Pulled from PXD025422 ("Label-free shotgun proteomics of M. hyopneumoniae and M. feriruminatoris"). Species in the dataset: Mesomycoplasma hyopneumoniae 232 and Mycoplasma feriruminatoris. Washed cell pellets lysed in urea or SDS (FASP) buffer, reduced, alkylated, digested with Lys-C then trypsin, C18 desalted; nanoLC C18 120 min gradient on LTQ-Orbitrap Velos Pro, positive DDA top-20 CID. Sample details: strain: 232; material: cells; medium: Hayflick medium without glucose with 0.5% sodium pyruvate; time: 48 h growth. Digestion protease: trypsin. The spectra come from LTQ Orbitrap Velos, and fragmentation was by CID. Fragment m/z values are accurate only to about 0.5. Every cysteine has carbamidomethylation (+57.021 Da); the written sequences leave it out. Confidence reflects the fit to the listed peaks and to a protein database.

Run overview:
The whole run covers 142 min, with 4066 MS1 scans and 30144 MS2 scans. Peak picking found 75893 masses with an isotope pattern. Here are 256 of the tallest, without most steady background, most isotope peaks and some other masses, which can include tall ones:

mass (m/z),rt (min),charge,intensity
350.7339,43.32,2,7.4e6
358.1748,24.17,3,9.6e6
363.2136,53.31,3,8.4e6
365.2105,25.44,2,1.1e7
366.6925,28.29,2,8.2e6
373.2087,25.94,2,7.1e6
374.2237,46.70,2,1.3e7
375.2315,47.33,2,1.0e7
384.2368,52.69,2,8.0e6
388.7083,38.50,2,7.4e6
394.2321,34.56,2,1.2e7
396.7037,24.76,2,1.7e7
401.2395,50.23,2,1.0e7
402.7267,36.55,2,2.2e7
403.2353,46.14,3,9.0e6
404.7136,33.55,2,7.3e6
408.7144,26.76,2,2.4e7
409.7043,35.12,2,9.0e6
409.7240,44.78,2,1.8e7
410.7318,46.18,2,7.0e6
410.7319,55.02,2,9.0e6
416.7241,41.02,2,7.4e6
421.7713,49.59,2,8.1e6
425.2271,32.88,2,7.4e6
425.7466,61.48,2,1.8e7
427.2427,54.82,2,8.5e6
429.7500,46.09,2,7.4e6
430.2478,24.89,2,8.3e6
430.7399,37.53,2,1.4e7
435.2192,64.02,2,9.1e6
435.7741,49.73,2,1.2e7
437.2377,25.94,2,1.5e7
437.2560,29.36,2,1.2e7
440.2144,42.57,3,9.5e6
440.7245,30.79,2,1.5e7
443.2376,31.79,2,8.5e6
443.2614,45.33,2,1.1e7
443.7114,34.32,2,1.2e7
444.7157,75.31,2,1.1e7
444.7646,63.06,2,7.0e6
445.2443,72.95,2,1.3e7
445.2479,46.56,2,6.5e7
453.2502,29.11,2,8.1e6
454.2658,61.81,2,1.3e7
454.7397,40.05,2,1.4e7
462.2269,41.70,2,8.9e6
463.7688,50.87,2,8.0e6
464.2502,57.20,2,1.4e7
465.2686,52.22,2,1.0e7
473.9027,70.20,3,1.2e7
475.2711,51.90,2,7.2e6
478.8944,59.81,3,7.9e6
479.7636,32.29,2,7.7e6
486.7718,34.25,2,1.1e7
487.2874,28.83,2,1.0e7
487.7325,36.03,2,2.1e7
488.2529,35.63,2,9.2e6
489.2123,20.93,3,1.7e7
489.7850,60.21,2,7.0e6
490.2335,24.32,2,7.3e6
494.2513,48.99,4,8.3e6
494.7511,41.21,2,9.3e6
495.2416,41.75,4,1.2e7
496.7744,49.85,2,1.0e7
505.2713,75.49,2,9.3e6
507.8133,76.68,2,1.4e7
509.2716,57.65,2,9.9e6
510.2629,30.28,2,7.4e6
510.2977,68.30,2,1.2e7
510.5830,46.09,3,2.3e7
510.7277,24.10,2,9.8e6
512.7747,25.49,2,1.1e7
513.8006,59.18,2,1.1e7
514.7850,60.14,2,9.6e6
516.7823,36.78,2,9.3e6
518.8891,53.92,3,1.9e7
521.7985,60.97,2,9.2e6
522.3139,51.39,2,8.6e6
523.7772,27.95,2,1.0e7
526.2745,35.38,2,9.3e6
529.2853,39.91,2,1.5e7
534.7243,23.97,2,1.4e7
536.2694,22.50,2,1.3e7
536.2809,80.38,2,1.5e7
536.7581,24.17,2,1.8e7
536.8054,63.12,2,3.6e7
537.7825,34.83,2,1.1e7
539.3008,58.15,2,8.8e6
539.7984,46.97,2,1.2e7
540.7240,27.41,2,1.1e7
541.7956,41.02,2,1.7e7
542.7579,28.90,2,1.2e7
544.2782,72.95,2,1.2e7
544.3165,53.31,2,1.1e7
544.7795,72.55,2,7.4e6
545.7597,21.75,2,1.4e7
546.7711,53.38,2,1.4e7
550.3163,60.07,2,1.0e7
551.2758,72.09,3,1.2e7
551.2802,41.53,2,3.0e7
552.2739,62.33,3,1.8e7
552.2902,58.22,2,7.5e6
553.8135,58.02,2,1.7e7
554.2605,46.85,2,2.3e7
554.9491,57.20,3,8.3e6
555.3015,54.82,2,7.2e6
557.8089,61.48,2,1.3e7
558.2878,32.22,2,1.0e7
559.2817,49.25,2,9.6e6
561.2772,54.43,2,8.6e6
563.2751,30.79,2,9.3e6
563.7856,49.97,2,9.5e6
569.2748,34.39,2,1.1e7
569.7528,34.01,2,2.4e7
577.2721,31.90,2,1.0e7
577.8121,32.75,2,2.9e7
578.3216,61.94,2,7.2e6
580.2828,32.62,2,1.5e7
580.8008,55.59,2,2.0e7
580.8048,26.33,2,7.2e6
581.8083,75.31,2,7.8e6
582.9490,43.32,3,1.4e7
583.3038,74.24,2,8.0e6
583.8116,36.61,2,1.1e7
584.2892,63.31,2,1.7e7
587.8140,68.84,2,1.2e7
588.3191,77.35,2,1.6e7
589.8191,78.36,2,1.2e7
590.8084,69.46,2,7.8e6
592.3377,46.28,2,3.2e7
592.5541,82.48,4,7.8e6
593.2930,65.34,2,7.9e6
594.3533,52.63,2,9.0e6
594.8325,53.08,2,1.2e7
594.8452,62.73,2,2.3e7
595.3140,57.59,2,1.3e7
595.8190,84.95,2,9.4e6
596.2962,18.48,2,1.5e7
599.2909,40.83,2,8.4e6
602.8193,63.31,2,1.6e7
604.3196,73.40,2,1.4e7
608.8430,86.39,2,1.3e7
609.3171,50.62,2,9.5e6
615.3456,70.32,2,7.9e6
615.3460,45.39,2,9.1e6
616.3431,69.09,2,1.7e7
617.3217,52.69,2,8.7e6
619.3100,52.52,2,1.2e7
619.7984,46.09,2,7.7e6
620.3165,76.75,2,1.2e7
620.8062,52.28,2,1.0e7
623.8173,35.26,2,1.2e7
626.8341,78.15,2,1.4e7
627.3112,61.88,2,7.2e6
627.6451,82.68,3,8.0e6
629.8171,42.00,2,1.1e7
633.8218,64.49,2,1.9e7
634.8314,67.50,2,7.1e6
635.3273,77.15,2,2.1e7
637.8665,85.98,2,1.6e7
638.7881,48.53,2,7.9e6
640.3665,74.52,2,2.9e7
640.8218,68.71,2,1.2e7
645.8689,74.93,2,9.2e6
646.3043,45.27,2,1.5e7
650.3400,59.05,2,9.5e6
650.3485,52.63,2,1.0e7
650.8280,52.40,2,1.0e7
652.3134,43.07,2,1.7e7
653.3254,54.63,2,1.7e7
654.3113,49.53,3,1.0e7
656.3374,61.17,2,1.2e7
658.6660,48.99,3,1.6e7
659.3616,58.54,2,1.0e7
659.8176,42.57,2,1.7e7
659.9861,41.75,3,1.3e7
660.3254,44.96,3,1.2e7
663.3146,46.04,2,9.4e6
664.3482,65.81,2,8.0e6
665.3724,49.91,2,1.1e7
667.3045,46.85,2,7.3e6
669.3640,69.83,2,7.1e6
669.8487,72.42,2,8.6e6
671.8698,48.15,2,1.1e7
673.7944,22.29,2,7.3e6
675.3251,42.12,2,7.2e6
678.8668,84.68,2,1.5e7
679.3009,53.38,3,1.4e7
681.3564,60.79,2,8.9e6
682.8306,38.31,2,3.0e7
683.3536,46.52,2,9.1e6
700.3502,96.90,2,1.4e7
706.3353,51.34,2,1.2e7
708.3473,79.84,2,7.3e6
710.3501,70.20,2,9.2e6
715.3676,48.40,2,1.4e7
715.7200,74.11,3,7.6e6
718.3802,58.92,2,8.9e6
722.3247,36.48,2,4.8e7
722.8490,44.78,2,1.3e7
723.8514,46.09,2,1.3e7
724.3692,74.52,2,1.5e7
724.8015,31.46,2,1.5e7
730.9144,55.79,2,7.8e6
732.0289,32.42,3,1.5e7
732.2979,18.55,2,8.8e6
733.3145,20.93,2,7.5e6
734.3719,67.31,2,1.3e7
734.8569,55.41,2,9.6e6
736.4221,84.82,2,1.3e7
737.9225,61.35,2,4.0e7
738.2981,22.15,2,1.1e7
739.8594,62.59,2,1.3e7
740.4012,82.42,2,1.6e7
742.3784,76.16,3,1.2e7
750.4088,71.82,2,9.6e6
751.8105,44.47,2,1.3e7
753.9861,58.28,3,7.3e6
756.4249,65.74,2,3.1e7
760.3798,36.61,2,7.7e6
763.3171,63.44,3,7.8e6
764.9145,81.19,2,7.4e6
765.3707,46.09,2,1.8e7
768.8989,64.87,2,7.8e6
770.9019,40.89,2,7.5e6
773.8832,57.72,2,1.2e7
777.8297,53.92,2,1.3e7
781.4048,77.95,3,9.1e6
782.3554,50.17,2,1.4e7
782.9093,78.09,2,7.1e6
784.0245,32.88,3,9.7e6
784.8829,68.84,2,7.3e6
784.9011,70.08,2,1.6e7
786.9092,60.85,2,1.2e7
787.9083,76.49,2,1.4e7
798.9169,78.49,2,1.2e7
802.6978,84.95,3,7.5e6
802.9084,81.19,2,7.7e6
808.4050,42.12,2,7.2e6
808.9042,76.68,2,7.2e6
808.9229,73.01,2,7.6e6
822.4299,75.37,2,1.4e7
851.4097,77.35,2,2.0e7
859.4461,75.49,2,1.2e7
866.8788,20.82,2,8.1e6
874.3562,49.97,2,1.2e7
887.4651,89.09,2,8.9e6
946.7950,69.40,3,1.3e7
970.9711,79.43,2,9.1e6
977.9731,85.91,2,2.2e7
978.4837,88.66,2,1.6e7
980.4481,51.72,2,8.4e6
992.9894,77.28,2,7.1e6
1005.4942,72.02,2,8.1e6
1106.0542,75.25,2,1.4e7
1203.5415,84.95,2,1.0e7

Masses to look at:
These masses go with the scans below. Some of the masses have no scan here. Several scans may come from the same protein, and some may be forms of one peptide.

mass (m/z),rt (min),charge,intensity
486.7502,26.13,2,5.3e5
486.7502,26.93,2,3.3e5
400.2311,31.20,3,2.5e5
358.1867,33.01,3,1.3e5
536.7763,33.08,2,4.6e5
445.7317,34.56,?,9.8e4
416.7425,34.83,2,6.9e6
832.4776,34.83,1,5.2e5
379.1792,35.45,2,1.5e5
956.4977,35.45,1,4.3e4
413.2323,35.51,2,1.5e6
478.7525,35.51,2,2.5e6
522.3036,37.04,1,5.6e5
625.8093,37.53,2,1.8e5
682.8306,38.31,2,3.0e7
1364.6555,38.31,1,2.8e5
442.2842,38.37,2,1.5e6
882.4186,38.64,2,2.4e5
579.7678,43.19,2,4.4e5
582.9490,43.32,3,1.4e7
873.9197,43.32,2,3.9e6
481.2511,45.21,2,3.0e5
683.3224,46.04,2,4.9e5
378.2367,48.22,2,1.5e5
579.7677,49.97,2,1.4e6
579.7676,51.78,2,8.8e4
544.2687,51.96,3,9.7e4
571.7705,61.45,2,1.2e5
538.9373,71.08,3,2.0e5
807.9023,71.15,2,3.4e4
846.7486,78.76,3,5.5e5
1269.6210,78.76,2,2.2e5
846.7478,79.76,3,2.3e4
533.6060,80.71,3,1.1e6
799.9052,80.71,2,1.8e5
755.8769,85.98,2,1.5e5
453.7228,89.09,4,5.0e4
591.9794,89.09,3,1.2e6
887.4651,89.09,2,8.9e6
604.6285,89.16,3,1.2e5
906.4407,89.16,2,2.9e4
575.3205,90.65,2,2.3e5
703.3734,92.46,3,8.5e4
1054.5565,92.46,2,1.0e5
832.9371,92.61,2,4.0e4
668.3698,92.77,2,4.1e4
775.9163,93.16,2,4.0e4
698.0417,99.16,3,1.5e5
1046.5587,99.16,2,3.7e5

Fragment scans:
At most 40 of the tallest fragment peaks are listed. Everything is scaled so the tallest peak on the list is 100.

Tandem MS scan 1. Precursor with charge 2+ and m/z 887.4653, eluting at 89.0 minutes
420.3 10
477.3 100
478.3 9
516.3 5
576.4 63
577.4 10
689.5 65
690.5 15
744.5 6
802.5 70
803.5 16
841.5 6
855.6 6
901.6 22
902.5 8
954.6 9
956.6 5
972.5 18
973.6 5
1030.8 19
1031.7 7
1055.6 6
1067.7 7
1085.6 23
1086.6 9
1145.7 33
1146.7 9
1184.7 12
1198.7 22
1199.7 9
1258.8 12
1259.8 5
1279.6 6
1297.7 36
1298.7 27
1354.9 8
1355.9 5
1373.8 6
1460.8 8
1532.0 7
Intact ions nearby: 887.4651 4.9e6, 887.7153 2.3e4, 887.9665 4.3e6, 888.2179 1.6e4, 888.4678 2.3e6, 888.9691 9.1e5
Interpreted peaks: 420.3 y4, 477.3 y5 +G, 576.4 y6 +V, 689.5 y7 +L, 802.5 y8 +L, 901.6 y9 +V, 1030.8 y10 +E, 1145.7 y11 +D, 1258.8 y12 +L, 1373.8 y13 +D, 1460.8 y14 +S, 1532.0 y15 +A, 516.3 b5, 744.5 b7 +LD, 972.5 b9 +EV, 1085.6 b10 +L, 1198.7 b11 +L, 1297.7 b12 +V, 1354.9 b13 +G, 855.6 b8-H2O, 954.6 b9-H2O, 1067.7 b10-H2O, 1279.6 b12-H2O, 478.3 y5 iso1, 577.4 y6 iso1, 690.5 y7 iso1, 803.5 y8 iso1, 902.5 y9 iso1, 973.6 b9 iso1, 1031.7 y10 iso1, 1086.6 b10 iso1, 1146.7 y11 iso1, 1199.7 b11 iso1, 1259.8 y12 iso1, 1298.7 b12 iso1
Ranked matches:
- IEASDLDEVLLVGGSTR, 99%

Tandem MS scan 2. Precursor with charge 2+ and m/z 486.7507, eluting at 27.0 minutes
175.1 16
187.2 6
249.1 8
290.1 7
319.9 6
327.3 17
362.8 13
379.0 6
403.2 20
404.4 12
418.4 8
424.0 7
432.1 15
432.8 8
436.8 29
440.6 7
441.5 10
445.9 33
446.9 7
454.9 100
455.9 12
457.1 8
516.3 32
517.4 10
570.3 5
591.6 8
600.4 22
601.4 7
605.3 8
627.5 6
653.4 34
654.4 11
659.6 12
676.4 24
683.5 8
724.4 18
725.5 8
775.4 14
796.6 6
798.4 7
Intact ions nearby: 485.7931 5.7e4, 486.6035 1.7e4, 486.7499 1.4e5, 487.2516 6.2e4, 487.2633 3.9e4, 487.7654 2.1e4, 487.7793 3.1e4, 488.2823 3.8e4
Interpreted peaks: 175.1 y1 +R, 290.1 y2 +D, 403.2 y3 +I, 516.3 y4 +L, 653.4 y5 +H, 327.3 y5^2, 724.4 y6 +A, 362.8 y6^2, 249.1 b2 +M(ox)T, 570.3 b5 +AHL, 683.5 b6 +I, 798.4 b7 +D, 517.4 y4 iso1, 654.4 y5 iso1, 725.5 y6 iso1
Ranked matches:
- M(ox)TAHLIDR, 99%

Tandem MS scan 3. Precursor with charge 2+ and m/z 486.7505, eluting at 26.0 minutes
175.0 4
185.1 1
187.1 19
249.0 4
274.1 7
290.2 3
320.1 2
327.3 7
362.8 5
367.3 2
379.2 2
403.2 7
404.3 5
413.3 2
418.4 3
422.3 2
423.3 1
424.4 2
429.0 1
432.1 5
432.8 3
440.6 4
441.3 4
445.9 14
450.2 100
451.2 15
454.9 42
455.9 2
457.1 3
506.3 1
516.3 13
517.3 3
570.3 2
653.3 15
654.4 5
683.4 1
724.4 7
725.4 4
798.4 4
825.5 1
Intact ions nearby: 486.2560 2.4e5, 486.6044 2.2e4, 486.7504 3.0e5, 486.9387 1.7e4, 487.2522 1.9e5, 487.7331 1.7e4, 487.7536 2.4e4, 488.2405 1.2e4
Same precursor as scan 2. Recurring here: scan 2's y1, y2, y3, y4, y5, y5^2, y6 and y6^2.
Interpreted peaks: 175.0 y1 +R, 290.2 y2 +D, 403.2 y3 +I, 516.3 y4 +L, 653.3 y5 +H, 327.3 y5^2, 724.4 y6 +A, 362.8 y6^2, 249.0 b2 +M(ox)T, 320.1 b3 +A, 457.1 b4 +H, 570.3 b5 +L, 683.4 b6 +I, 798.4 b7 +D, 517.3 y4 iso1, 654.4 y5 iso1, 725.4 y6 iso1
Ranked matches:
- M(ox)TAHLIDR, 99%

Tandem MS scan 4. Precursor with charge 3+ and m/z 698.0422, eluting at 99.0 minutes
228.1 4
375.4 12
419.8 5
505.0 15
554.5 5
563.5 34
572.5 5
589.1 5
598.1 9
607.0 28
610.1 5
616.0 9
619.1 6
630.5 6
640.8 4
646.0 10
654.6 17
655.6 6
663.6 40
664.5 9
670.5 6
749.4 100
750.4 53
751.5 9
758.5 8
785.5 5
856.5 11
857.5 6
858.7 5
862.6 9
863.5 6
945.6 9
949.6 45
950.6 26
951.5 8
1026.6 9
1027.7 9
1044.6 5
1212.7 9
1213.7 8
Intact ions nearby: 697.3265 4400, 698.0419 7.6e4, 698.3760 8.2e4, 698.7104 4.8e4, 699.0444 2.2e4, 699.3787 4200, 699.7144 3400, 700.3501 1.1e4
Interpreted peaks: 749.4 y7, 375.4 y7^2, 862.6 y8 +L, 949.6 y9 +S, 619.1 y12^2 +STV, 228.1 b2 +IN, 670.5 b6, 856.5 b8 +SV, 1044.6 b10 +ST, 572.5 b11^2 +V, 616.0 b12^2 +S, 1026.6 b10-H2O, 563.5 b11-H2O^2, 1212.7 b12-H2O, 607.0 b12-H2O^2, 663.6 b13-H2O^2, 785.5 b15-H2O^2, 750.4 y7 iso1, 857.5 b8 iso1, 863.5 y8 iso1, 950.6 y9 iso1, 1213.7 b12-H2O iso1
Ranked matches:
- INLSNQSVSTVSLPFLGMGK, 90%

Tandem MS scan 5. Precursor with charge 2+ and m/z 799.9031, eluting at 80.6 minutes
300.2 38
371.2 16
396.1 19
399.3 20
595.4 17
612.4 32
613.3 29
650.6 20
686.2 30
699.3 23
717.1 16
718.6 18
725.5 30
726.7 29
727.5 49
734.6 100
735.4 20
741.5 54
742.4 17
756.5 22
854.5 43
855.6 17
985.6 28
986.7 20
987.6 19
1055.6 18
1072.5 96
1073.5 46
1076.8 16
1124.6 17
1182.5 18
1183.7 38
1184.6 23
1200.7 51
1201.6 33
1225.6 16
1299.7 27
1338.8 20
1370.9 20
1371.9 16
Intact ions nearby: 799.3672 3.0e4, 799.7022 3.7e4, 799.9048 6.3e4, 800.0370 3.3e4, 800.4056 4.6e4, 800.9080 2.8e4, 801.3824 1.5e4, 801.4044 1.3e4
Interpreted peaks: 612.4 y5, 741.5 y6 +E, 854.5 y7 +I, 985.6 y8 +M, 1072.5 y9 +S, 1200.7 y10 +Q, 1299.7 y11 +V, 650.6 y11^2, 1370.9 y12 +A, 686.2 y12^2, 734.6 y13^2 +P, 300.2 b3 +MPA, 399.3 b4 +V, 1124.6 b10, 1225.6 b11 +T, 1338.8 b12 +L, 595.4 y5-NH3, 1055.6 y9-NH3, 1183.7 y10-NH3, 725.5 y13-H2O^2, 371.2 a4, 742.4 y6 iso1, 855.6 y7 iso1, 986.7 y8 iso1, 1073.5 y9 iso1, 1184.6 y10-NH3 iso1, 1201.6 y10 iso1, 1371.9 y12 iso1
Ranked matches:
- MPAVQSMIEHTLNK, 99%

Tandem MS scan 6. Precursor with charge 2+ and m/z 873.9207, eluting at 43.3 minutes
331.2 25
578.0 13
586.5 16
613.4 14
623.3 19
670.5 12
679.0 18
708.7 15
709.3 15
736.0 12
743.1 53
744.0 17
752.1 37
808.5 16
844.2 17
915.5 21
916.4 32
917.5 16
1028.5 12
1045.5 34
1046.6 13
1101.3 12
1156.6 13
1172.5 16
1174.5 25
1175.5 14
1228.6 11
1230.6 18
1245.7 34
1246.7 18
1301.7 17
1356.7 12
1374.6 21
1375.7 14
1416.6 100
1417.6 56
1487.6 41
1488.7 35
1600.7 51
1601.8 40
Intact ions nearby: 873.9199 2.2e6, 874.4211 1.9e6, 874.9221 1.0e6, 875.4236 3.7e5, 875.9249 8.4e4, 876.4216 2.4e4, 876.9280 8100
Interpreted peaks: 331.2 y3 +ALK, 916.4 y8, 1045.5 y9 +E, 1174.5 y10 +E, 1245.7 y11 +A, 623.3 y11^2, 1374.6 y12 +E, 752.1 y13^2 +Q, 808.5 y14^2 +I, 1230.6 b10, 1301.7 b11 +A, 1416.6 b12 +D, 708.7 b12^2, 1487.6 b13 +A, 1600.7 b14 +L, 1028.5 y9-NH3, 1156.6 y10-H2O, 1228.6 y11-NH3, 1356.7 y12-H2O, 679.0 y12-H2O^2, 917.5 y8 iso1, 1046.6 y9 iso1, 1175.5 y10 iso1, 1246.7 y11 iso1, 1375.7 y12 iso1, 1417.6 b12 iso1, 1488.7 b13 iso1, 1601.8 b14 iso1
Ranked matches:
- MIQEAEENREADALK, 99%

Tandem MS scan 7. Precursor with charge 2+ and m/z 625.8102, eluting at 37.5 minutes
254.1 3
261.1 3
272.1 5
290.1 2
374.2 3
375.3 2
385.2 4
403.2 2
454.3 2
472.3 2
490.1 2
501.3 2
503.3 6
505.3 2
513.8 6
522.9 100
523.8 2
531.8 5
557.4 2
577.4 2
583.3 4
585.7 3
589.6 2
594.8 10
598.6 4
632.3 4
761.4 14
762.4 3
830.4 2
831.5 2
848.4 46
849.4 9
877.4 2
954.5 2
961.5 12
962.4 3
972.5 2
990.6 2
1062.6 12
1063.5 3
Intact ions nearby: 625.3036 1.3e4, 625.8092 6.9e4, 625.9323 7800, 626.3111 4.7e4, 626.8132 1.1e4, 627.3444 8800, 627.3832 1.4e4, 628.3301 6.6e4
Interpreted peaks: 261.1 y2 +NK, 374.2 y3 +I, 503.3 y4 +E, 632.3 y5 +E, 761.4 y6 +E, 848.4 y7 +S, 961.5 y8 +L, 1062.6 y9 +T, 531.8 y9^2, 877.4 b8, 990.6 b9 +I, 830.4 y7-H2O, 522.9 y9-H2O^2, 272.1 b3-H2O, 385.2 b4-H2O, 972.5 b9-H2O, 762.4 y6 iso1, 831.5 y7-H2O iso1, 849.4 y7 iso1, 1063.5 y9 iso1
Ranked matches:
- TSTLSEEEINK, 99%

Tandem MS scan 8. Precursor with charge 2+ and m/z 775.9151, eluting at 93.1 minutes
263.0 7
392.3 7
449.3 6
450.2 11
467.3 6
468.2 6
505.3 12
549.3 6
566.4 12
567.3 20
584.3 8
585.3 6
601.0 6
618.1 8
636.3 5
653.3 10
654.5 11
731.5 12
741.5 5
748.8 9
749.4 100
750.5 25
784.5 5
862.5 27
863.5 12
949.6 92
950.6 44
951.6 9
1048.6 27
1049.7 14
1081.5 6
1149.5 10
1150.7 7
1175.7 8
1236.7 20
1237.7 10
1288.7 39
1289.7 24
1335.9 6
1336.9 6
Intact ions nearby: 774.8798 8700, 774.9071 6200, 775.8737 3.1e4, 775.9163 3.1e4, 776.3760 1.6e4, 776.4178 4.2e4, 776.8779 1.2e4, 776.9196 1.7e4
Against scan 4, the neutral mass is about 541.29 Da lighter. The peaks in common include scan 4's y7, y8 and y9.
Interpreted peaks: 392.3 y4, 505.3 y5 +L, 749.4 y7 +PF, 862.5 y8 +L, 949.6 y9 +S, 1048.6 y10 +V, 1149.5 y11 +T, 1236.7 y12 +S, 1335.9 y13 +V, 731.5 y7-H2O, 566.4 y11-H2O^2, 584.3 b6-H2O, 784.5 b8-H2O, 750.5 y7 iso1, 863.5 y8 iso1, 950.6 y9 iso1, 1049.7 y10 iso1, 1150.7 y11 iso1, 1237.7 y12 iso1, 1336.9 y13 iso1
Ranked matches:
- QSVSTVSLPFLGMGK, 99%

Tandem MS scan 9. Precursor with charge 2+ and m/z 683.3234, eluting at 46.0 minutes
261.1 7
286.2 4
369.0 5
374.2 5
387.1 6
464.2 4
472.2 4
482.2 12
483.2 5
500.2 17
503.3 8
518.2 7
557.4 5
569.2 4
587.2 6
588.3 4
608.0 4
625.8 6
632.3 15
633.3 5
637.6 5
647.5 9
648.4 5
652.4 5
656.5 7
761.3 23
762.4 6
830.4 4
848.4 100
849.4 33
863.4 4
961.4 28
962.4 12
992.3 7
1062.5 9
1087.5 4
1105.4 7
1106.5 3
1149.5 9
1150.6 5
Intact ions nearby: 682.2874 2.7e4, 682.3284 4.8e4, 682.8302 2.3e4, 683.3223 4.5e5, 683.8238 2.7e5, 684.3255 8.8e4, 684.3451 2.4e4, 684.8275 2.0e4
Compared with scan 7, this peptide measures about 115.03 Da heavier. Shared peaks include scan 7's y2, y3, y4, y5, y6, y7, y8 and y9. Shifted by that mass: that scan's b8 to 992.3 (b9 here), b9 to 1105.4 (b10 here).
Interpreted peaks: 261.1 y2 +NK, 374.2 y3 +I, 503.3 y4 +E, 632.3 y5 +E, 761.3 y6 +E, 848.4 y7 +S, 961.4 y8 +L, 1062.5 y9 +T, 1149.5 y10 +S, 625.8 y11^2 +T, 518.2 b5, 863.4 b8 +SEE, 992.3 b9 +E, 1105.4 b10 +I, 830.4 y7-H2O, 286.2 b3-H2O, 387.1 b4-H2O, 500.2 b5-H2O, 587.2 b6-H2O, 1087.5 b10-H2O, 633.3 y5 iso1, 762.4 y6 iso1, 849.4 y7 iso1, 962.4 y8 iso1, 1106.5 b10 iso1, 1150.6 y10 iso1
Ranked matches:
- N(deam)TSTLSEEEINK, 99%

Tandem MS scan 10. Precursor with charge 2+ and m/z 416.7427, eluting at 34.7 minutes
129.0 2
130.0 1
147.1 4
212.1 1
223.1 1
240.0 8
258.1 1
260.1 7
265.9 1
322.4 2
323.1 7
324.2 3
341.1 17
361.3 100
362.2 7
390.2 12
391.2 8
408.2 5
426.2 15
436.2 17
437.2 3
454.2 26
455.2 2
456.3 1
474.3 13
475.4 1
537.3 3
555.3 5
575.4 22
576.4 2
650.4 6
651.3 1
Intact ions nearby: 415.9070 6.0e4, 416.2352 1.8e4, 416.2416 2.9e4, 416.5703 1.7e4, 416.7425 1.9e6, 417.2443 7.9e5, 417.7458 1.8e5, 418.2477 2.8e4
Interpreted peaks: 147.1 y1 +K, 260.1 y2 +I, 361.3 y3 +T, 474.3 y4 +I, 575.4 y5 +T, 258.1 b2 +EQ, 240.0 b2-H2O, 341.1 b3-H2O, 454.2 b4-H2O, 555.3 b5-H2O, 362.2 y3 iso1, 475.4 y4 iso1, 576.4 y5 iso1
Ranked matches:
- EQTITIK, 95%

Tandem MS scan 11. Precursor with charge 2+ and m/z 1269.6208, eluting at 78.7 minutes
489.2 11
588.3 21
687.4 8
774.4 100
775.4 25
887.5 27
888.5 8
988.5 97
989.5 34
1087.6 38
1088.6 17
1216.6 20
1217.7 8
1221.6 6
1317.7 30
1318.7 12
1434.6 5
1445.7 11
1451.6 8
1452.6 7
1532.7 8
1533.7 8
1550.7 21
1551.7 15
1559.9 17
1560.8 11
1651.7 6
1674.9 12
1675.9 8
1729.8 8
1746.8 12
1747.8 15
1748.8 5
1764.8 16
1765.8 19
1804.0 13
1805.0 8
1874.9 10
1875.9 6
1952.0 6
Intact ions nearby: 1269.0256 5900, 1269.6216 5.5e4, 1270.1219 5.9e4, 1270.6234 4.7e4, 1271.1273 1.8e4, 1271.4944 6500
Interpreted peaks: 489.2 y4, 588.3 y5 +V, 687.4 y6 +V, 774.4 y7 +S, 887.5 y8 +I, 988.5 y9 +T, 1087.6 y10 +V, 1216.6 y11 +E, 1317.7 y12 +T, 1445.7 y13 +Q, 1559.9 y14 +N, 1674.9 y15 +D, 1804.0 y16 +E, 1874.9 y17 +A, 1221.6 b11, 1451.6 b13 +TE, 1550.7 b14 +V, 1651.7 b15 +T, 1764.8 b16 +I, 1434.6 b13-NH3, 1532.7 b14-H2O, 1533.7 b14-NH3, 1746.8 b16-H2O, 1747.8 b16-NH3, 775.4 y7 iso1, 888.5 y8 iso1, 989.5 y9 iso1, 1088.6 y10 iso1, 1217.7 y11 iso1, 1318.7 y12 iso1, 1452.6 b13 iso1, 1551.7 b14 iso1, 1560.8 y14 iso1, 1675.9 y15 iso1, 1748.8 b16-NH3 iso1, 1765.8 b16 iso1, 1805.0 y16 iso1, 1875.9 y17 iso1
Ranked matches:
- SQIFSTAEDNQTEVTISVVQGER, 99%

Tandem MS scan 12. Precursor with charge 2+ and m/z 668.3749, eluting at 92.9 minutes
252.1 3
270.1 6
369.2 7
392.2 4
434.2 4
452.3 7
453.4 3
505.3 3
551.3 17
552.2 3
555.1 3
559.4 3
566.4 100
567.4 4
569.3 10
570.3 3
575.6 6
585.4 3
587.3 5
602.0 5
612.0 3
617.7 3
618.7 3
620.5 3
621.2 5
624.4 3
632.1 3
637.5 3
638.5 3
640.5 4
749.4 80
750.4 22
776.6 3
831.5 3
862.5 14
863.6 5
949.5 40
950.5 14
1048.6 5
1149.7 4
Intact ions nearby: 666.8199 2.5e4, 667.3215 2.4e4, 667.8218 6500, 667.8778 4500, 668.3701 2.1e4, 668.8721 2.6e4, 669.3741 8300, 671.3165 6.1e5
Relative to scan 8, this peptide measures about 215.08 Da lighter. Recurring here: scan 8's y4, y5, y7, y8, y9, y10 and y11.
Interpreted peaks: 392.2 y4, 505.3 y5 +L, 749.4 y7 +PF, 862.5 y8 +L, 949.5 y9 +S, 1048.6 y10 +V, 1149.7 y11 +T, 575.6 y11^2, 587.3 b6, 831.5 b8 +PF, 566.4 y11-H2O^2, 270.1 b3-H2O, 369.2 b4-H2O, 569.3 b6-H2O, 559.4 a6, 570.3 b6-H2O iso1, 750.4 y7 iso1, 863.6 y8 iso1, 950.5 y9 iso1
Ranked matches:
- VSTVSLPFLGMGK, 90%

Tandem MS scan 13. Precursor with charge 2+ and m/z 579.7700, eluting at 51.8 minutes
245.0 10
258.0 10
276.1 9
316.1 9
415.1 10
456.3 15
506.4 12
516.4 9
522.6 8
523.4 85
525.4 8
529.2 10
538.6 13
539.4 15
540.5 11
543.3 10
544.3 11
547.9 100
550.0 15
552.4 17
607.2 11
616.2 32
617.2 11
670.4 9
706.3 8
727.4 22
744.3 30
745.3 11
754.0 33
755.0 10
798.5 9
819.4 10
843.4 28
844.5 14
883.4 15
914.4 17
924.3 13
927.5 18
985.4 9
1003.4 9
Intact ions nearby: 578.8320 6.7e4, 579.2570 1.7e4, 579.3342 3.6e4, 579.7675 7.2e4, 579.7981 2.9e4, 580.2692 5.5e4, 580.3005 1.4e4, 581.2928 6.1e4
Interpreted peaks: 529.2 y4, 616.2 y5 +S, 744.3 y6 +Q, 843.4 y7 +V, 914.4 y8 +A, 506.4 y9^2 +P, 245.0 b2 +M(ox)P, 316.1 b3 +A, 415.1 b4 +V, 543.3 b5 +Q, 1003.4 b9, 985.4 b9-H2O, 617.2 y5 iso1, 745.3 y6 iso1, 844.5 y7 iso1
Ranked matches:
- M(ox)PAVQSMIEH, 95%

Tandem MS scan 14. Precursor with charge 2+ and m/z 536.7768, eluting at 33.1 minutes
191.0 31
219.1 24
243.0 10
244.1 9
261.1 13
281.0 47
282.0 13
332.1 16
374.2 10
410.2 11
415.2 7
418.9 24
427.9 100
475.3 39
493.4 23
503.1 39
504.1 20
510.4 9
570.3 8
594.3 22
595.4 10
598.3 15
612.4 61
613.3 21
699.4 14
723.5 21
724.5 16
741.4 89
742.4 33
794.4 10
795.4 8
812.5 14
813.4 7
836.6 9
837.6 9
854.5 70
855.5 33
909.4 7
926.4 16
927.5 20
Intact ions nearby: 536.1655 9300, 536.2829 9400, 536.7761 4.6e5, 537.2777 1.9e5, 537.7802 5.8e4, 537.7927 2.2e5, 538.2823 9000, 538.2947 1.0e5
Relative to scan 5, this peptide measures about 526.25 Da lighter. Recurring here: that scan's y5, y6 and y7. Moved by the same mass: scan 5's b10 to 598.3 (b5 here), b11 to 699.4 (b6 here), b12 to 812.5 (b7 here).
Interpreted peaks: 261.1 y2 +NK, 374.2 y3 +L, 475.3 y4 +T, 612.4 y5 +H, 741.4 y6 +E, 854.5 y7 +I, 427.9 y7^2, 493.4 y8^2 +M, 219.1 b2 +SM, 332.1 b3 +I, 598.3 b5 +EH, 699.4 b6 +T, 812.5 b7 +L, 926.4 b8 +N, 594.3 y5-H2O, 418.9 y7-H2O^2, 794.4 b7-H2O, 909.4 b8-NH3, 191.0 a2, 570.3 a5, 595.4 y5-H2O iso1, 613.3 y5 iso1, 742.4 y6 iso1, 813.4 b7 iso1, 855.5 y7 iso1
Ranked matches:
- SMIEHTLNK, 99%

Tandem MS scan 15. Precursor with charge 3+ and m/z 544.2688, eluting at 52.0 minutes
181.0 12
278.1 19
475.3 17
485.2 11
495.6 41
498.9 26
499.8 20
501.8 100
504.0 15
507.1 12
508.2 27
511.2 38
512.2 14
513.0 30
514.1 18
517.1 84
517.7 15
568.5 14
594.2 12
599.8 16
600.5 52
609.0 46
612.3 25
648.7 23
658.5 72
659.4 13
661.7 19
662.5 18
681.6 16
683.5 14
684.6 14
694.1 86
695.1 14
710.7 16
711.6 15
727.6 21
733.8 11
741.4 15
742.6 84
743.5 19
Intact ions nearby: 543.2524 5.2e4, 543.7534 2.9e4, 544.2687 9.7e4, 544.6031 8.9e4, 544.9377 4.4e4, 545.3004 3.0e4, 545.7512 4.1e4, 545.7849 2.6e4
Relative to scan 14, the neutral mass is about 558.25 Da heavier. The peaks in common include that scan's y4, y5 and y6.
Interpreted peaks: 475.3 y4, 612.3 y5 +H, 741.4 y6 +E, 609.0 y10^2, 658.5 y11^2 +V, 694.1 y12^2 +A, 742.6 y13^2 +P, 495.6 y13^3
Ranked matches:
- M(ox)PAVQSM(ox)IEHTLNK, 99%

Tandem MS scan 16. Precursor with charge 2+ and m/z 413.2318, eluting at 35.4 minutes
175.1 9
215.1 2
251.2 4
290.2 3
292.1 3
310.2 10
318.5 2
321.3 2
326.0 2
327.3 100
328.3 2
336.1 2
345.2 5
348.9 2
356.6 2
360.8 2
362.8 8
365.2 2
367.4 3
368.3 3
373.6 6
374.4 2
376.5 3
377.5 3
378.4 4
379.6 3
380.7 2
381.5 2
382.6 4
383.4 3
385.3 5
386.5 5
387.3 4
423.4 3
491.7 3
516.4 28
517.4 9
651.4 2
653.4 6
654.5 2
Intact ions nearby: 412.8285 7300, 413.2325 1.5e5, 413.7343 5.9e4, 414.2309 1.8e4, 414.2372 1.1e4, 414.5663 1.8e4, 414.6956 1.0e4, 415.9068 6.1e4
Relative to scan 3, the neutral mass is about 147.04 Da lighter. The peaks in common include scan 3's y1, y2, y4, y5 and y5^2. Moved by the same mass: scan 3's b4 to 310.2 (b3 here), b5 to 423.4 (b4 here), b7 to 651.4 (b6 here).
Interpreted peaks: 175.1 y1 +R, 290.2 y2 +D, 516.4 y4 +LI, 653.4 y5 +H, 327.3 y5^2, 310.2 b3 +TAH, 423.4 b4 +L, 651.4 b6 +ID, 385.3 y3-H2O, 292.1 b3-H2O, 517.4 y4 iso1, 654.5 y5 iso1
Ranked matches:
- TAHLIDR, 99%

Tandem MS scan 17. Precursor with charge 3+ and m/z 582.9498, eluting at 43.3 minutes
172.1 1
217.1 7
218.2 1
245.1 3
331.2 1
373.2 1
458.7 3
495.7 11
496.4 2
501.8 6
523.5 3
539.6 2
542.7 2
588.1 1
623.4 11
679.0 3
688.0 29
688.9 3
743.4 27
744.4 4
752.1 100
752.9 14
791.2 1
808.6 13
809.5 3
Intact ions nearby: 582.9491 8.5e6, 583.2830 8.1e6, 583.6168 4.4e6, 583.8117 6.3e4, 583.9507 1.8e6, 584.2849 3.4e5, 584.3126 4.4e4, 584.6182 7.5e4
Same neutral mass as scan 6, at another charge and at about the same time. Shared peaks include that scan's y3, y11^2, y13^2 and y14^2.
Interpreted peaks: 331.2 y3 +ALK, 458.7 y8^2, 523.5 y9^2 +E, 623.4 y11^2 +AE, 688.0 y12^2 +E, 752.1 y13^2 +Q, 501.8 y13^3, 808.6 y14^2 +I, 539.6 y14^3, 245.1 b2 +MI, 373.2 b3 +Q, 679.0 y12-H2O^2, 495.7 y13-H2O^3, 217.1 a2
Ranked matches:
- MIQEAEENREADALK, 99%

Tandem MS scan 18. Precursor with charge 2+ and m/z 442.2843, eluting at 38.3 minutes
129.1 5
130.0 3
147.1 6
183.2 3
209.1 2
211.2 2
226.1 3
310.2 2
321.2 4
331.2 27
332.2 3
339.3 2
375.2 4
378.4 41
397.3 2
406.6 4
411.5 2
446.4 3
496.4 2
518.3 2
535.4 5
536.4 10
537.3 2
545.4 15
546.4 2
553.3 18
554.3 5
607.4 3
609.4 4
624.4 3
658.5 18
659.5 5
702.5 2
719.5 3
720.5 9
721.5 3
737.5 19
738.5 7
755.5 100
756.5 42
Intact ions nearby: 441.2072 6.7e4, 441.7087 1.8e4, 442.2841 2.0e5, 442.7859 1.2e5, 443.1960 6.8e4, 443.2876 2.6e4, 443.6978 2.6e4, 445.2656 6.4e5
Interpreted peaks: 147.1 y1 +K, 331.2 y3 +AL, 446.4 y4 +D, 545.4 y5 +V, 658.5 y6 +I, 755.5 y7 +P, 378.4 y7^2, 226.1 b2 +KP, 339.3 b3 +I, 553.3 b5 +VD, 624.4 b6 +A, 737.5 b7 +L, 129.1 y1-H2O, 209.1 b2-NH3, 321.2 b3-H2O, 535.4 b5-H2O, 536.4 b5-NH3, 607.4 b6-NH3, 719.5 b7-H2O, 720.5 b7-NH3, 537.3 b5-NH3 iso1, 546.4 y5 iso1, 554.3 b5 iso1, 659.5 y6 iso1, 721.5 b7-NH3 iso1, 756.5 y7 iso1
Ranked matches:
- KPIVDALK, 99%

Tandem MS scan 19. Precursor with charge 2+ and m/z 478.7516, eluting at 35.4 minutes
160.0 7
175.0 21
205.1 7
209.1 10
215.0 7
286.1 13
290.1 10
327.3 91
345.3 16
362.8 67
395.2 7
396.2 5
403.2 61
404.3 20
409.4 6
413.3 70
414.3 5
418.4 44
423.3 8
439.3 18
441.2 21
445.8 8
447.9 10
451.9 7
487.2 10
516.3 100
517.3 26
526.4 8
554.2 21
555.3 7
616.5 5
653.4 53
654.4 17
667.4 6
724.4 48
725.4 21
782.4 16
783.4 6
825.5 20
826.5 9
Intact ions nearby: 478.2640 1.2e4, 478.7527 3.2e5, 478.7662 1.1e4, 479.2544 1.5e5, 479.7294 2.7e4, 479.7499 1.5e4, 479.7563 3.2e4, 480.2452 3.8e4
Compared with scan 3, the neutral mass is about 16.00 Da lighter. Shared peaks include scan 3's y1, y2, y3, y4, y5, y5^2, y6 and y6^2. Moved by the same mass: scan 3's b4 to 441.2, b5 to 554.2, b6 to 667.4, b7 to 782.4.
Interpreted peaks: 175.0 y1 +R, 290.1 y2 +D, 403.2 y3 +I, 516.3 y4 +L, 653.4 y5 +H, 327.3 y5^2, 724.4 y6 +A, 362.8 y6^2, 825.5 y7 +T, 413.3 y7^2, 441.2 b4, 554.2 b5 +L, 667.4 b6 +I, 782.4 b7 +D, 215.0 b2-H2O, 286.1 b3-H2O, 423.3 b4-H2O, 205.1 a2, 404.3 y3 iso1, 517.3 y4 iso1, 555.3 b5 iso1, 654.4 y5 iso1, 725.4 y6 iso1, 783.4 b7 iso1, 826.5 y7 iso1
Ranked matches:
- MTAHLIDR, 99%

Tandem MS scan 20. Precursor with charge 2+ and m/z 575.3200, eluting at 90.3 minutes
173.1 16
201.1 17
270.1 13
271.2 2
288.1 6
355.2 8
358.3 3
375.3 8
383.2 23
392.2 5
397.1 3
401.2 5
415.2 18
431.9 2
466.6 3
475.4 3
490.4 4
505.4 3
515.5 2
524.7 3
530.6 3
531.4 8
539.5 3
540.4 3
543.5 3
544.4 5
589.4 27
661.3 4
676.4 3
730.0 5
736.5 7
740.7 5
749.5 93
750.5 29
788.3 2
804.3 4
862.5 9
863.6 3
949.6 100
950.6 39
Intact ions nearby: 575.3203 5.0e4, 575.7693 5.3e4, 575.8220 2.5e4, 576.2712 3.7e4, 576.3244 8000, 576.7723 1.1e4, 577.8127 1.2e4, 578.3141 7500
Against scan 12, the neutral mass is about 186.11 Da lighter. The peaks in common include scan 12's y4, y5, y7, y8 and y9. Shifted by that mass: that scan's b6 to 401.2 (b4 here).
Interpreted peaks: 392.2 y4, 505.4 y5 +L, 749.5 y7 +PF, 862.5 y8 +L, 431.9 y8^2, 949.6 y9 +S, 475.4 y9^2, 201.1 b2 +TV, 288.1 b3 +S, 401.2 b4 +L, 270.1 b3-H2O, 383.2 b4-H2O, 173.1 a2, 375.3 y7^2 or y4-NH3, 750.5 y7 iso1, 863.6 y8 iso1, 950.6 y9 iso1
Ranked matches:
- TVSLPFLGMGK, 99%

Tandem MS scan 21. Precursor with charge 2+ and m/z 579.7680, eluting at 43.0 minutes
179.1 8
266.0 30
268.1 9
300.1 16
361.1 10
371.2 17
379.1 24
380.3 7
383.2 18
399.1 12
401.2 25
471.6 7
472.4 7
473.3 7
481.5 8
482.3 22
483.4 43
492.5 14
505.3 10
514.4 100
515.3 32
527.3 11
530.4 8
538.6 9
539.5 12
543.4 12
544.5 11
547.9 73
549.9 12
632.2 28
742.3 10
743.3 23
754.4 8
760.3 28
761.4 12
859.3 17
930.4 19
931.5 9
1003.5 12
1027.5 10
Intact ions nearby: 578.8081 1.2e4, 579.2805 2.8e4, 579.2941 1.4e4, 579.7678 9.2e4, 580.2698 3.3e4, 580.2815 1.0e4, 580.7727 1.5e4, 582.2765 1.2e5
Compared with scan 5, the neutral mass is about 440.27 Da lighter. The peaks in common include that scan's b3 and b4. Moved by the same mass, divided by the ion's charge: scan 5's y9 to 632.2 (y5 here), y10 to 760.3 (y6 here), y11 to 859.3 (y7 here), y12 to 930.4 (y8 here), y13^2 to 514.4 (y9^2 here).
Interpreted peaks: 632.2 y5, 760.3 y6 +Q, 859.3 y7 +V, 930.4 y8 +A, 1027.5 y9 +P, 514.4 y9^2, 300.1 b3 +MPA, 399.1 b4 +V, 527.3 b5 +Q, 1003.5 b9, 268.1 y2-NH3, 742.3 y6-H2O, 505.3 y9-H2O^2, 371.2 a4, 743.3 b7-H2O or y6-NH3, 931.5 y8 iso1
Ranked matches:
- MPAVQSM(ox)IEH, 99%

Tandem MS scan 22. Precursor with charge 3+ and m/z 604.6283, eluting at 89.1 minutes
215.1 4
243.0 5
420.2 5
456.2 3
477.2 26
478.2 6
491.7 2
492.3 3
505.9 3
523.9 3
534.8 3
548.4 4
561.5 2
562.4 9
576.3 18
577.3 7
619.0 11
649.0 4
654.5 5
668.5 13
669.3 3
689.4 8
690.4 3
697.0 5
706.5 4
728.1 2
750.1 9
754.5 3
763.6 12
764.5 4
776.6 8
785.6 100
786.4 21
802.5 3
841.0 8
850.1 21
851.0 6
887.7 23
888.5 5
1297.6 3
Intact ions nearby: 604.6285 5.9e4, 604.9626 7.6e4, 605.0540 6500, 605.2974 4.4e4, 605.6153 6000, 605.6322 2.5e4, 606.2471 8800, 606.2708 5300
Compared with scan 1, the neutral mass is about 37.95 Da heavier. The peaks in common include scan 1's y4, y5, y6, y7 and y8.
Interpreted peaks: 420.2 y4, 477.2 y5 +G, 576.3 y6 +V, 689.4 y7 +L, 802.5 y8 +L, 649.0 y12^2, 706.5 y13^2 +D, 750.1 y14^2 +S, 785.6 y15^2 +A, 850.1 y16^2 +E, 243.0 b2 +IE, 456.2 b8^2, 505.9 b9^2 +V, 562.4 b10^2 +L, 619.0 b11^2 +L, 668.5 b12^2 +V, 697.0 b13^2 +G, 776.6 y15-H2O^2, 841.0 y16-H2O^2, 215.1 a2, 478.2 y5 iso1, 577.3 y6 iso1, 690.4 y7 iso1
Ranked matches:
- IEASDLDEVLLVGGSTR with a calcium ion in place of two protons (+37.947 Da) (unlocalised), 90%

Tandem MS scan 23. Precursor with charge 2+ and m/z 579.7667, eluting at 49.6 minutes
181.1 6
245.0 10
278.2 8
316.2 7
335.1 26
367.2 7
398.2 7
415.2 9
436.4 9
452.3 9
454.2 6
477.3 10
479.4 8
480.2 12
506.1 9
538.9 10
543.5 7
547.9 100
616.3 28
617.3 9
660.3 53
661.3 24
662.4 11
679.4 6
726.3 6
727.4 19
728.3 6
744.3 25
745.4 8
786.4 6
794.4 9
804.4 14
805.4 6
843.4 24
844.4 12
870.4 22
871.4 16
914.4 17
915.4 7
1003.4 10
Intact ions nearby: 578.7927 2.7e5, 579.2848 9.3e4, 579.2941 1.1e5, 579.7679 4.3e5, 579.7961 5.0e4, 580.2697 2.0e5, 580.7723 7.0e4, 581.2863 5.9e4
The same precursor as scan 13, but 2 min earlier. The peaks in common include that scan's b3, b4, b9, y5, y6, y7, y8 and y9^2.
Interpreted peaks: 398.2 y3 +IEH, 616.3 y5 +SM, 744.3 y6 +Q, 843.4 y7 +V, 914.4 y8 +A, 506.1 y9^2 +P, 245.0 b2 +M(ox)P, 316.2 b3 +A, 415.2 b4 +V, 1003.4 b9, 726.3 y6-H2O, 727.4 y6-NH3, 617.3 y5 iso1, 728.3 y6-NH3 iso1, 745.4 y6 iso1, 844.4 y7 iso1, 915.4 y8 iso1
Ranked matches:
- M(ox)PAVQSMIEH, 95%

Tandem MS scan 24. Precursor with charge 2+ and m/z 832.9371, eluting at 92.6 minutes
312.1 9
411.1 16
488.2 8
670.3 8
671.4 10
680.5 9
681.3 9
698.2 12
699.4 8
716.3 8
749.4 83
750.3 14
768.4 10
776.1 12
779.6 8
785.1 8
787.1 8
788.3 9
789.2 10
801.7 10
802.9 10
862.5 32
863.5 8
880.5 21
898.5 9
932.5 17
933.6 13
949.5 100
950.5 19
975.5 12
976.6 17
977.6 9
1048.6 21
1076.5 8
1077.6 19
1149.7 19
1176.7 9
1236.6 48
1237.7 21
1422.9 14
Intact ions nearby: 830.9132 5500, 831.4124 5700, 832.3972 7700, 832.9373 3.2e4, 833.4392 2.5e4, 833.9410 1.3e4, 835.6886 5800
Compared with scan 8, this peptide measures about 114.04 Da heavier. Recurring here: that scan's y7, y8, y9, y10, y11 and y12.
Interpreted peaks: 749.4 y7, 862.5 y8 +L, 949.5 y9 +S, 1048.6 y10 +V, 1149.7 y11 +T, 1236.6 y12 +S, 1422.9 y14 +SV, 776.1 y15^2 +Q, 716.3 b7, 932.5 y9-NH3, 312.1 b3-H2O, 411.1 b4-H2O, 698.2 b7-H2O, 898.5 b9-H2O, 488.2 a5 or y5-NH3, 750.3 y7 iso1, 863.5 y8 iso1, 933.6 y9-NH3 iso1, 950.5 y9 iso1, 1237.7 y12 iso1
Ranked matches:
- NQSVSTVSLPFLGMGK, 99%

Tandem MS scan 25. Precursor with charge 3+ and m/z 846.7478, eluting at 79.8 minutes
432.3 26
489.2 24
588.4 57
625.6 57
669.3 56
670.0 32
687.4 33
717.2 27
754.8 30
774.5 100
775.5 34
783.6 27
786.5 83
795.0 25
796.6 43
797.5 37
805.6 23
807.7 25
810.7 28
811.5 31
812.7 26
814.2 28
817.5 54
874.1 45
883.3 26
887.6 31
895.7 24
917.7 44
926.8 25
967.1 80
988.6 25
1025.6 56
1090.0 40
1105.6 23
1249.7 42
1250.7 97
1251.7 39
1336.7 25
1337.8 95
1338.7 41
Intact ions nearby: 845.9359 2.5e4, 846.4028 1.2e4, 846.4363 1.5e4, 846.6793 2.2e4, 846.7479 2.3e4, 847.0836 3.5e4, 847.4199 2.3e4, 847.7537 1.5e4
Same neutral mass as scan 11, at another charge. Shared peaks include that scan's y4, y5, y6, y7, y8 and y9.
Interpreted peaks: 489.2 y4, 588.4 y5 +V, 687.4 y6 +V, 774.5 y7 +S, 887.6 y8 +I, 988.6 y9 +T, 1105.6 y20^2, 883.3 b16^2, 926.8 b17^2 +S, 1025.6 b19^2 +VV, 1090.0 b20^2 +Q, 817.5 b15-H2O^2, 874.1 b16-H2O^2, 917.7 b17-H2O^2, 967.1 b18-H2O^2, 717.2 b13-H2O^2 or b7-H2O, 775.5 y7 iso1
Ranked matches:
- SQIFSTAEDNQTEVTISVVQGER, 90%

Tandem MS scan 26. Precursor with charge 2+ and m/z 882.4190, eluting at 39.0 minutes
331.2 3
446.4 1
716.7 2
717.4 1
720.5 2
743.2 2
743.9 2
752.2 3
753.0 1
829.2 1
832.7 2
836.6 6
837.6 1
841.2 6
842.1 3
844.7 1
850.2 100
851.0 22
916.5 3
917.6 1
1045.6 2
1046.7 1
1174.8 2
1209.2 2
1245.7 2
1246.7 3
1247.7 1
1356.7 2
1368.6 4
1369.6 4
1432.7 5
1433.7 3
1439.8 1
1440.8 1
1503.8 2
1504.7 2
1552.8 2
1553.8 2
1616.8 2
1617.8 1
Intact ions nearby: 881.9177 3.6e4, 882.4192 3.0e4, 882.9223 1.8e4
Interpreted peaks: 331.2 y3 +ALK, 916.5 y8, 1045.6 y9 +E, 1245.7 y11 +AE, 1246.7 b10, 1432.7 b12 +AD, 1503.8 b13 +A, 1616.8 b14 +L, 1356.7 y12-H2O, 917.6 y8 iso1, 1046.7 y9 iso1, 1247.7 b10 iso1, 1433.7 b12 iso1, 1504.7 b13 iso1, 1617.8 b14 iso1
Ranked matches:
- M(ox)IQEAEENREADALK isolated at M+1, 90%

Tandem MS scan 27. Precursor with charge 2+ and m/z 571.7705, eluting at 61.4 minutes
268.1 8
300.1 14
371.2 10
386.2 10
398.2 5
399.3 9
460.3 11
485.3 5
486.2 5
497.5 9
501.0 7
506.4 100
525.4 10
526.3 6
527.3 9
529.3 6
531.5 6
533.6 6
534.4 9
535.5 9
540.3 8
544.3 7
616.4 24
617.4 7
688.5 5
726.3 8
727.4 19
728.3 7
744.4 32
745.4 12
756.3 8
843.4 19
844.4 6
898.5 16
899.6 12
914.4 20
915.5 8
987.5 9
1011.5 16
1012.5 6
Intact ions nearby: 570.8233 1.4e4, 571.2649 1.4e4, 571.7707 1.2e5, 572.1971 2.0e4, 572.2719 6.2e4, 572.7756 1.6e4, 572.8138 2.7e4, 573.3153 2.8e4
Compared with scan 23, the neutral mass is about 15.99 Da lighter. Recurring here: scan 23's y3, y5, y6, y7, y8 and y9^2. Moved by the same mass: scan 23's b3 to 300.1, b4 to 399.3, b9 to 987.5.
Interpreted peaks: 398.2 y3 +IEH, 529.3 y4 +M, 616.4 y5 +S, 744.4 y6 +Q, 843.4 y7 +V, 914.4 y8 +A, 1011.5 y9 +P, 506.4 y9^2, 300.1 b3 +MPA, 399.3 b4 +V, 527.3 b5 +Q, 987.5 b9, 268.1 y2-NH3, 726.3 y6-H2O, 371.2 a4, 727.4 b7-H2O or y6-NH3, 617.4 y5 iso1, 844.4 y7 iso1, 915.5 y8 iso1, 1012.5 y9 iso1
Ranked matches:
- MPAVQSMIEH, 99%

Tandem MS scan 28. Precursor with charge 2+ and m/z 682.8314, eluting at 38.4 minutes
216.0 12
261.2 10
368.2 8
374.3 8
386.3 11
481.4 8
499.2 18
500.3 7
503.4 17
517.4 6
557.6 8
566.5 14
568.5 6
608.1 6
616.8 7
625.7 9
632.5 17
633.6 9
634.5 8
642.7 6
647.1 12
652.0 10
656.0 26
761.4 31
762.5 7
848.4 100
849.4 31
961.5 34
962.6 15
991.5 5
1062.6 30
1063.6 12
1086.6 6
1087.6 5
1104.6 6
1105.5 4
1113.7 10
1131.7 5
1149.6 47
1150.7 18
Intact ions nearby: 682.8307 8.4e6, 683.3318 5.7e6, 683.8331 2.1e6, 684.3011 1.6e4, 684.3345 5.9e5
Against scan 9, the neutral mass is about 0.98 Da lighter. The peaks in common include that scan's y4, y5, y6, y7, y8, y9, y10 and y11^2.
Interpreted peaks: 261.2 y2 +NK, 374.3 y3 +I, 503.4 y4 +E, 632.5 y5 +E, 761.4 y6 +E, 848.4 y7 +S, 961.5 y8 +L, 481.4 y8^2, 1062.6 y9 +T, 1149.6 y10 +S, 625.7 y11^2 +T, 216.0 b2 +NT, 517.4 b5 +STL, 991.5 b9, 1104.6 b10 +I, 1131.7 y10-H2O, 566.5 y10-H2O^2, 616.8 y11-H2O^2, 386.3 b4-H2O, 499.2 b5-H2O, 1086.6 b10-H2O, 633.6 y5 iso1, 762.5 y6 iso1, 849.4 y7 iso1, 962.6 y8 iso1, 1063.6 y9 iso1, 1105.5 b10 iso1, 1150.7 y10 iso1
Ranked matches:
- NTSTLSEEEINK, 99%

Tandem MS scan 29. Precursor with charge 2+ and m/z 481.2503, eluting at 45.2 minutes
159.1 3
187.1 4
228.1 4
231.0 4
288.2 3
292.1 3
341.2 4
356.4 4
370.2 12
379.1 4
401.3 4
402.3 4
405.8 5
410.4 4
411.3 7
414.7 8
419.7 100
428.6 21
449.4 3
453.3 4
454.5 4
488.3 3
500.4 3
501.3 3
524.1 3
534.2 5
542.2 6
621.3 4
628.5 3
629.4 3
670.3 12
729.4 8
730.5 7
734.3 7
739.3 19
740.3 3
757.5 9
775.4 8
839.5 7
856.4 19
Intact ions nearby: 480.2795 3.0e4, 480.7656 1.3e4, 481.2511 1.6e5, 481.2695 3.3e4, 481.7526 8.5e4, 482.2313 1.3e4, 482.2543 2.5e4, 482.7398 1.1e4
Relative to scan 4, the neutral mass is about 1130.62 Da lighter. Recurring here: scan 4's b2, b6 and b8.
Interpreted peaks: 292.1 y3 +SVS, 534.2 y5 +NQ, 621.3 y6 +S, 734.3 y7 +L, 228.1 b2 +IN, 341.2 b3 +L, 542.2 b5 +SN, 670.3 b6 +Q, 757.5 b7 +S, 856.4 b8 +V, 187.1 y2-H2O, 411.3 b4-NH3, 739.3 b7-H2O, 839.5 b8-NH3, 729.4 a7
Ranked matches:
- INLSNQSVS, 99%

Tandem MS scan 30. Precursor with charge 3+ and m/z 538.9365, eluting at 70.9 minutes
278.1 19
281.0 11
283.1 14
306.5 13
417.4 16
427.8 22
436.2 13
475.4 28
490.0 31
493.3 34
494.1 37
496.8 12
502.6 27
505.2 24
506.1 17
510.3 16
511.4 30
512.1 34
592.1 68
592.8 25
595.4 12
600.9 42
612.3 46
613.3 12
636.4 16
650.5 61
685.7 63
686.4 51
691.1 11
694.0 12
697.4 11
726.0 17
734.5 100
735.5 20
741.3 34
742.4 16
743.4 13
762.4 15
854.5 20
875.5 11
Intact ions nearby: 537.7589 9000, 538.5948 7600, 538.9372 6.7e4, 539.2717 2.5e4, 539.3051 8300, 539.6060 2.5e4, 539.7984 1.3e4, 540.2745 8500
Relative to scan 15, this peptide measures about 16.00 Da lighter. The peaks in common include scan 15's y4, y5 and y6. Moved by the same mass, divided by the ion's charge: scan 15's y10^2 to 600.9, y11^2 to 650.5, y12^2 to 685.7, y13^2 to 734.5, y13^3 to 490.0.
Interpreted peaks: 475.4 y4, 612.3 y5 +H, 741.3 y6 +E, 854.5 y7 +I, 427.8 y7^2, 493.3 y8^2 +M, 600.9 y10^2 +QS, 650.5 y11^2 +V, 685.7 y12^2 +A, 734.5 y13^2 +P, 490.0 y13^3, 502.6 b9^2, 613.3 y5 iso1, 742.4 y6 iso1
Ranked matches:
- M(ox)PAVQSMIEHTLNK, 99%

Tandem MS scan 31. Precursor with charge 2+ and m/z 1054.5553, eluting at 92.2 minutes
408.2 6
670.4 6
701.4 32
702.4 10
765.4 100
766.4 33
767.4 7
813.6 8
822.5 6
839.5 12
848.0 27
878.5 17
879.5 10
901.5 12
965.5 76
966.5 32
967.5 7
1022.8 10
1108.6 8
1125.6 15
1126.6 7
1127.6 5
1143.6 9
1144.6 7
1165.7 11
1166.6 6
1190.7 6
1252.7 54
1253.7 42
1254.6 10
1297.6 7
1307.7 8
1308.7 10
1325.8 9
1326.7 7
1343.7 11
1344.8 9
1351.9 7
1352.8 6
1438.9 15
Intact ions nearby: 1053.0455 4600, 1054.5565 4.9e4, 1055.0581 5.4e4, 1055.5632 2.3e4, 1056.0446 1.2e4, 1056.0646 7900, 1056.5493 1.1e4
Against scan 4, this peptide measures about 15.99 Da heavier. The peaks in common include scan 4's b6. Shifted by that mass: that scan's y7 to 765.4, y8 to 878.5, y9 to 965.5.
Interpreted peaks: 408.2 y4, 765.4 y7 +PFL, 878.5 y8 +L, 965.5 y9 +S, 1165.7 y11 +TV, 1252.7 y12 +S, 1351.9 y13 +V, 1438.9 y14 +S, 670.4 b6, 1143.6 b11, 1343.7 b13 +SL, 839.5 b8-NH3, 1125.6 b11-H2O, 1325.8 b13-H2O, 766.4 y7 iso1, 879.5 y8 iso1, 966.5 y9 iso1, 1144.6 b11 iso1, 1166.6 y11 iso1, 1253.7 y12 iso1, 1344.8 b13 iso1, 1352.8 y13 iso1
Ranked matches:
- INLSNQSVSTVSLPFLGM(ox)GK, 90%

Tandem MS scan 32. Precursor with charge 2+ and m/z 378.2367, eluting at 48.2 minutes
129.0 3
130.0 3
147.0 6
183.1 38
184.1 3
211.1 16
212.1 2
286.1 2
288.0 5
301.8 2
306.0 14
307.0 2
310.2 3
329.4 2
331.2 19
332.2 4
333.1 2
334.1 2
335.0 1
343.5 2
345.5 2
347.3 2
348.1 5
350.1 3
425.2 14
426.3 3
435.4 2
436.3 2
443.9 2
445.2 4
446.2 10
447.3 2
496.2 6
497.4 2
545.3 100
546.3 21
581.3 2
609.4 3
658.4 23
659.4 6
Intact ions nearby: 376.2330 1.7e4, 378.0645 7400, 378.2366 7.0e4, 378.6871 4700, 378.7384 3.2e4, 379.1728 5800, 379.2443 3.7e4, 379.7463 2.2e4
Against scan 18, the neutral mass is about 128.10 Da lighter. Recurring here: that scan's y1, y3, y4, y5 and y6. Moved by the same mass: that scan's b3 to 211.1 (b2 here), b5 to 425.2 (b4 here), b6 to 496.2 (b5 here), b7 to 609.4 (b6 here).
Interpreted peaks: 147.0 y1 +K, 331.2 y3 +AL, 446.2 y4 +D, 545.3 y5 +V, 658.4 y6 +I, 211.1 b2 +PI, 310.2 b3 +V, 425.2 b4 +D, 496.2 b5 +A, 609.4 b6 +L, 129.0 y1-H2O, 130.0 y1-NH3, 183.1 a2, 581.3 a6, 426.3 b4 iso1, 447.3 y4 iso1, 497.4 b5 iso1, 546.3 y5 iso1, 659.4 y6 iso1
Ranked matches:
- PIVDALK, 99%

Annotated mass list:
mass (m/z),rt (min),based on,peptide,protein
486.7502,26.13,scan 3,M(ox)TAHLIDR,dnaK
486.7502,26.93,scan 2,M(ox)TAHLIDR,dnaK
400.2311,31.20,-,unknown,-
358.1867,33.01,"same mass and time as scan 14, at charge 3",SMIEHTLNK,dnaK
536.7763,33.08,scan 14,SMIEHTLNK,dnaK
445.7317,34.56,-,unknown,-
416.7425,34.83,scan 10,EQTITIK,dnaK
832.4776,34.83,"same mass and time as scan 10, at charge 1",EQTITIK,dnaK
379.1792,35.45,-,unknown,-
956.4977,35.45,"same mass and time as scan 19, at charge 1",MTAHLIDR,dnaK
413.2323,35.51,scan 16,TAHLIDR,dnaK
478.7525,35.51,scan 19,MTAHLIDR,dnaK
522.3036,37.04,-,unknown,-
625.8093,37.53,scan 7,TSTLSEEEINK,dnaK
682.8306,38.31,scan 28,NTSTLSEEEINK,dnaK
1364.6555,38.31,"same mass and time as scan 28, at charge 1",NTSTLSEEEINK,dnaK
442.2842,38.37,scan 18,KPIVDALK,dnaK
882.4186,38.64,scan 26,M(ox)IQEAEENREADALK isolated at M+1,dnaK
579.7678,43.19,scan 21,MPAVQSM(ox)IEH,dnaK
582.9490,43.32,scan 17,MIQEAEENREADALK,dnaK
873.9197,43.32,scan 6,MIQEAEENREADALK,dnaK
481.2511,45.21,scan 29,INLSNQSVS,dnaK
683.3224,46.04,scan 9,N(deam)TSTLSEEEINK,dnaK
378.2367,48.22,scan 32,PIVDALK,dnaK
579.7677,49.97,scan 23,M(ox)PAVQSMIEH,dnaK
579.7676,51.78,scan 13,M(ox)PAVQSMIEH,dnaK
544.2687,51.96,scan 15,M(ox)PAVQSM(ox)IEHTLNK,dnaK
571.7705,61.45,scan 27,MPAVQSMIEH,dnaK
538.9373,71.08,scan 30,M(ox)PAVQSMIEHTLNK,dnaK
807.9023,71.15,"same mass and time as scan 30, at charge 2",M(ox)PAVQSMIEHTLNK,dnaK
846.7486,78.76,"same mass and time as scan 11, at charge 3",SQIFSTAEDNQTEVTISVVQGER,dnaK
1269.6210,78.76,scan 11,SQIFSTAEDNQTEVTISVVQGER,dnaK
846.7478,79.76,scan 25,SQIFSTAEDNQTEVTISVVQGER,dnaK
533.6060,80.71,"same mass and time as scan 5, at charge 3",MPAVQSMIEHTLNK,dnaK
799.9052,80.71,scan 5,MPAVQSMIEHTLNK,dnaK
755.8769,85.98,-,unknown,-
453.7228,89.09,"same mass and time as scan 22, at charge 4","IEASDLDEVLLVGGSTR and a calcium ion in place of two protons (+37.947 Da), position not fixed by the fragments",dnaK
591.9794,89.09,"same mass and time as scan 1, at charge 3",IEASDLDEVLLVGGSTR,dnaK
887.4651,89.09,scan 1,IEASDLDEVLLVGGSTR,dnaK
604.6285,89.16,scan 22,"IEASDLDEVLLVGGSTR and a calcium ion in place of two protons (+37.947 Da), position not fixed by the fragments",dnaK
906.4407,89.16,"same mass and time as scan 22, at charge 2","IEASDLDEVLLVGGSTR plus a calcium ion in place of two protons (+37.947 Da), site not determined",dnaK
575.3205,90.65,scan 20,TVSLPFLGMGK,dnaK
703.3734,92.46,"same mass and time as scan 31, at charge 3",INLSNQSVSTVSLPFLGM(ox)GK,dnaK
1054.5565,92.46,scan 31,INLSNQSVSTVSLPFLGM(ox)GK,dnaK
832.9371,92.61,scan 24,NQSVSTVSLPFLGMGK,dnaK
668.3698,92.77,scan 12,VSTVSLPFLGMGK,dnaK
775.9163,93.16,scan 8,QSVSTVSLPFLGMGK,dnaK
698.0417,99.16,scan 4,INLSNQSVSTVSLPFLGMGK,dnaK
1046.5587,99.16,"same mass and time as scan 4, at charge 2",INLSNQSVSTVSLPFLGMGK,dnaK

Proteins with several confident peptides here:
- Scans 1, 2, 3, 4, 5, 6, 7, 8, 9, 10, 11, 12, 13, 14, 15, 16, 17, 18, 19, 20, 21, 22, 23, 24, 25, 26, 27, 28, 29, 30, 31 and 32: 19 peptides of Chaperone protein DnaK (dnaK, Q49539, Mesomycoplasma hyopneumoniae). These scans cover residues 243-262, 280-287, 290-297, 301-331, 395-417 and 468-501 of its 600 residues.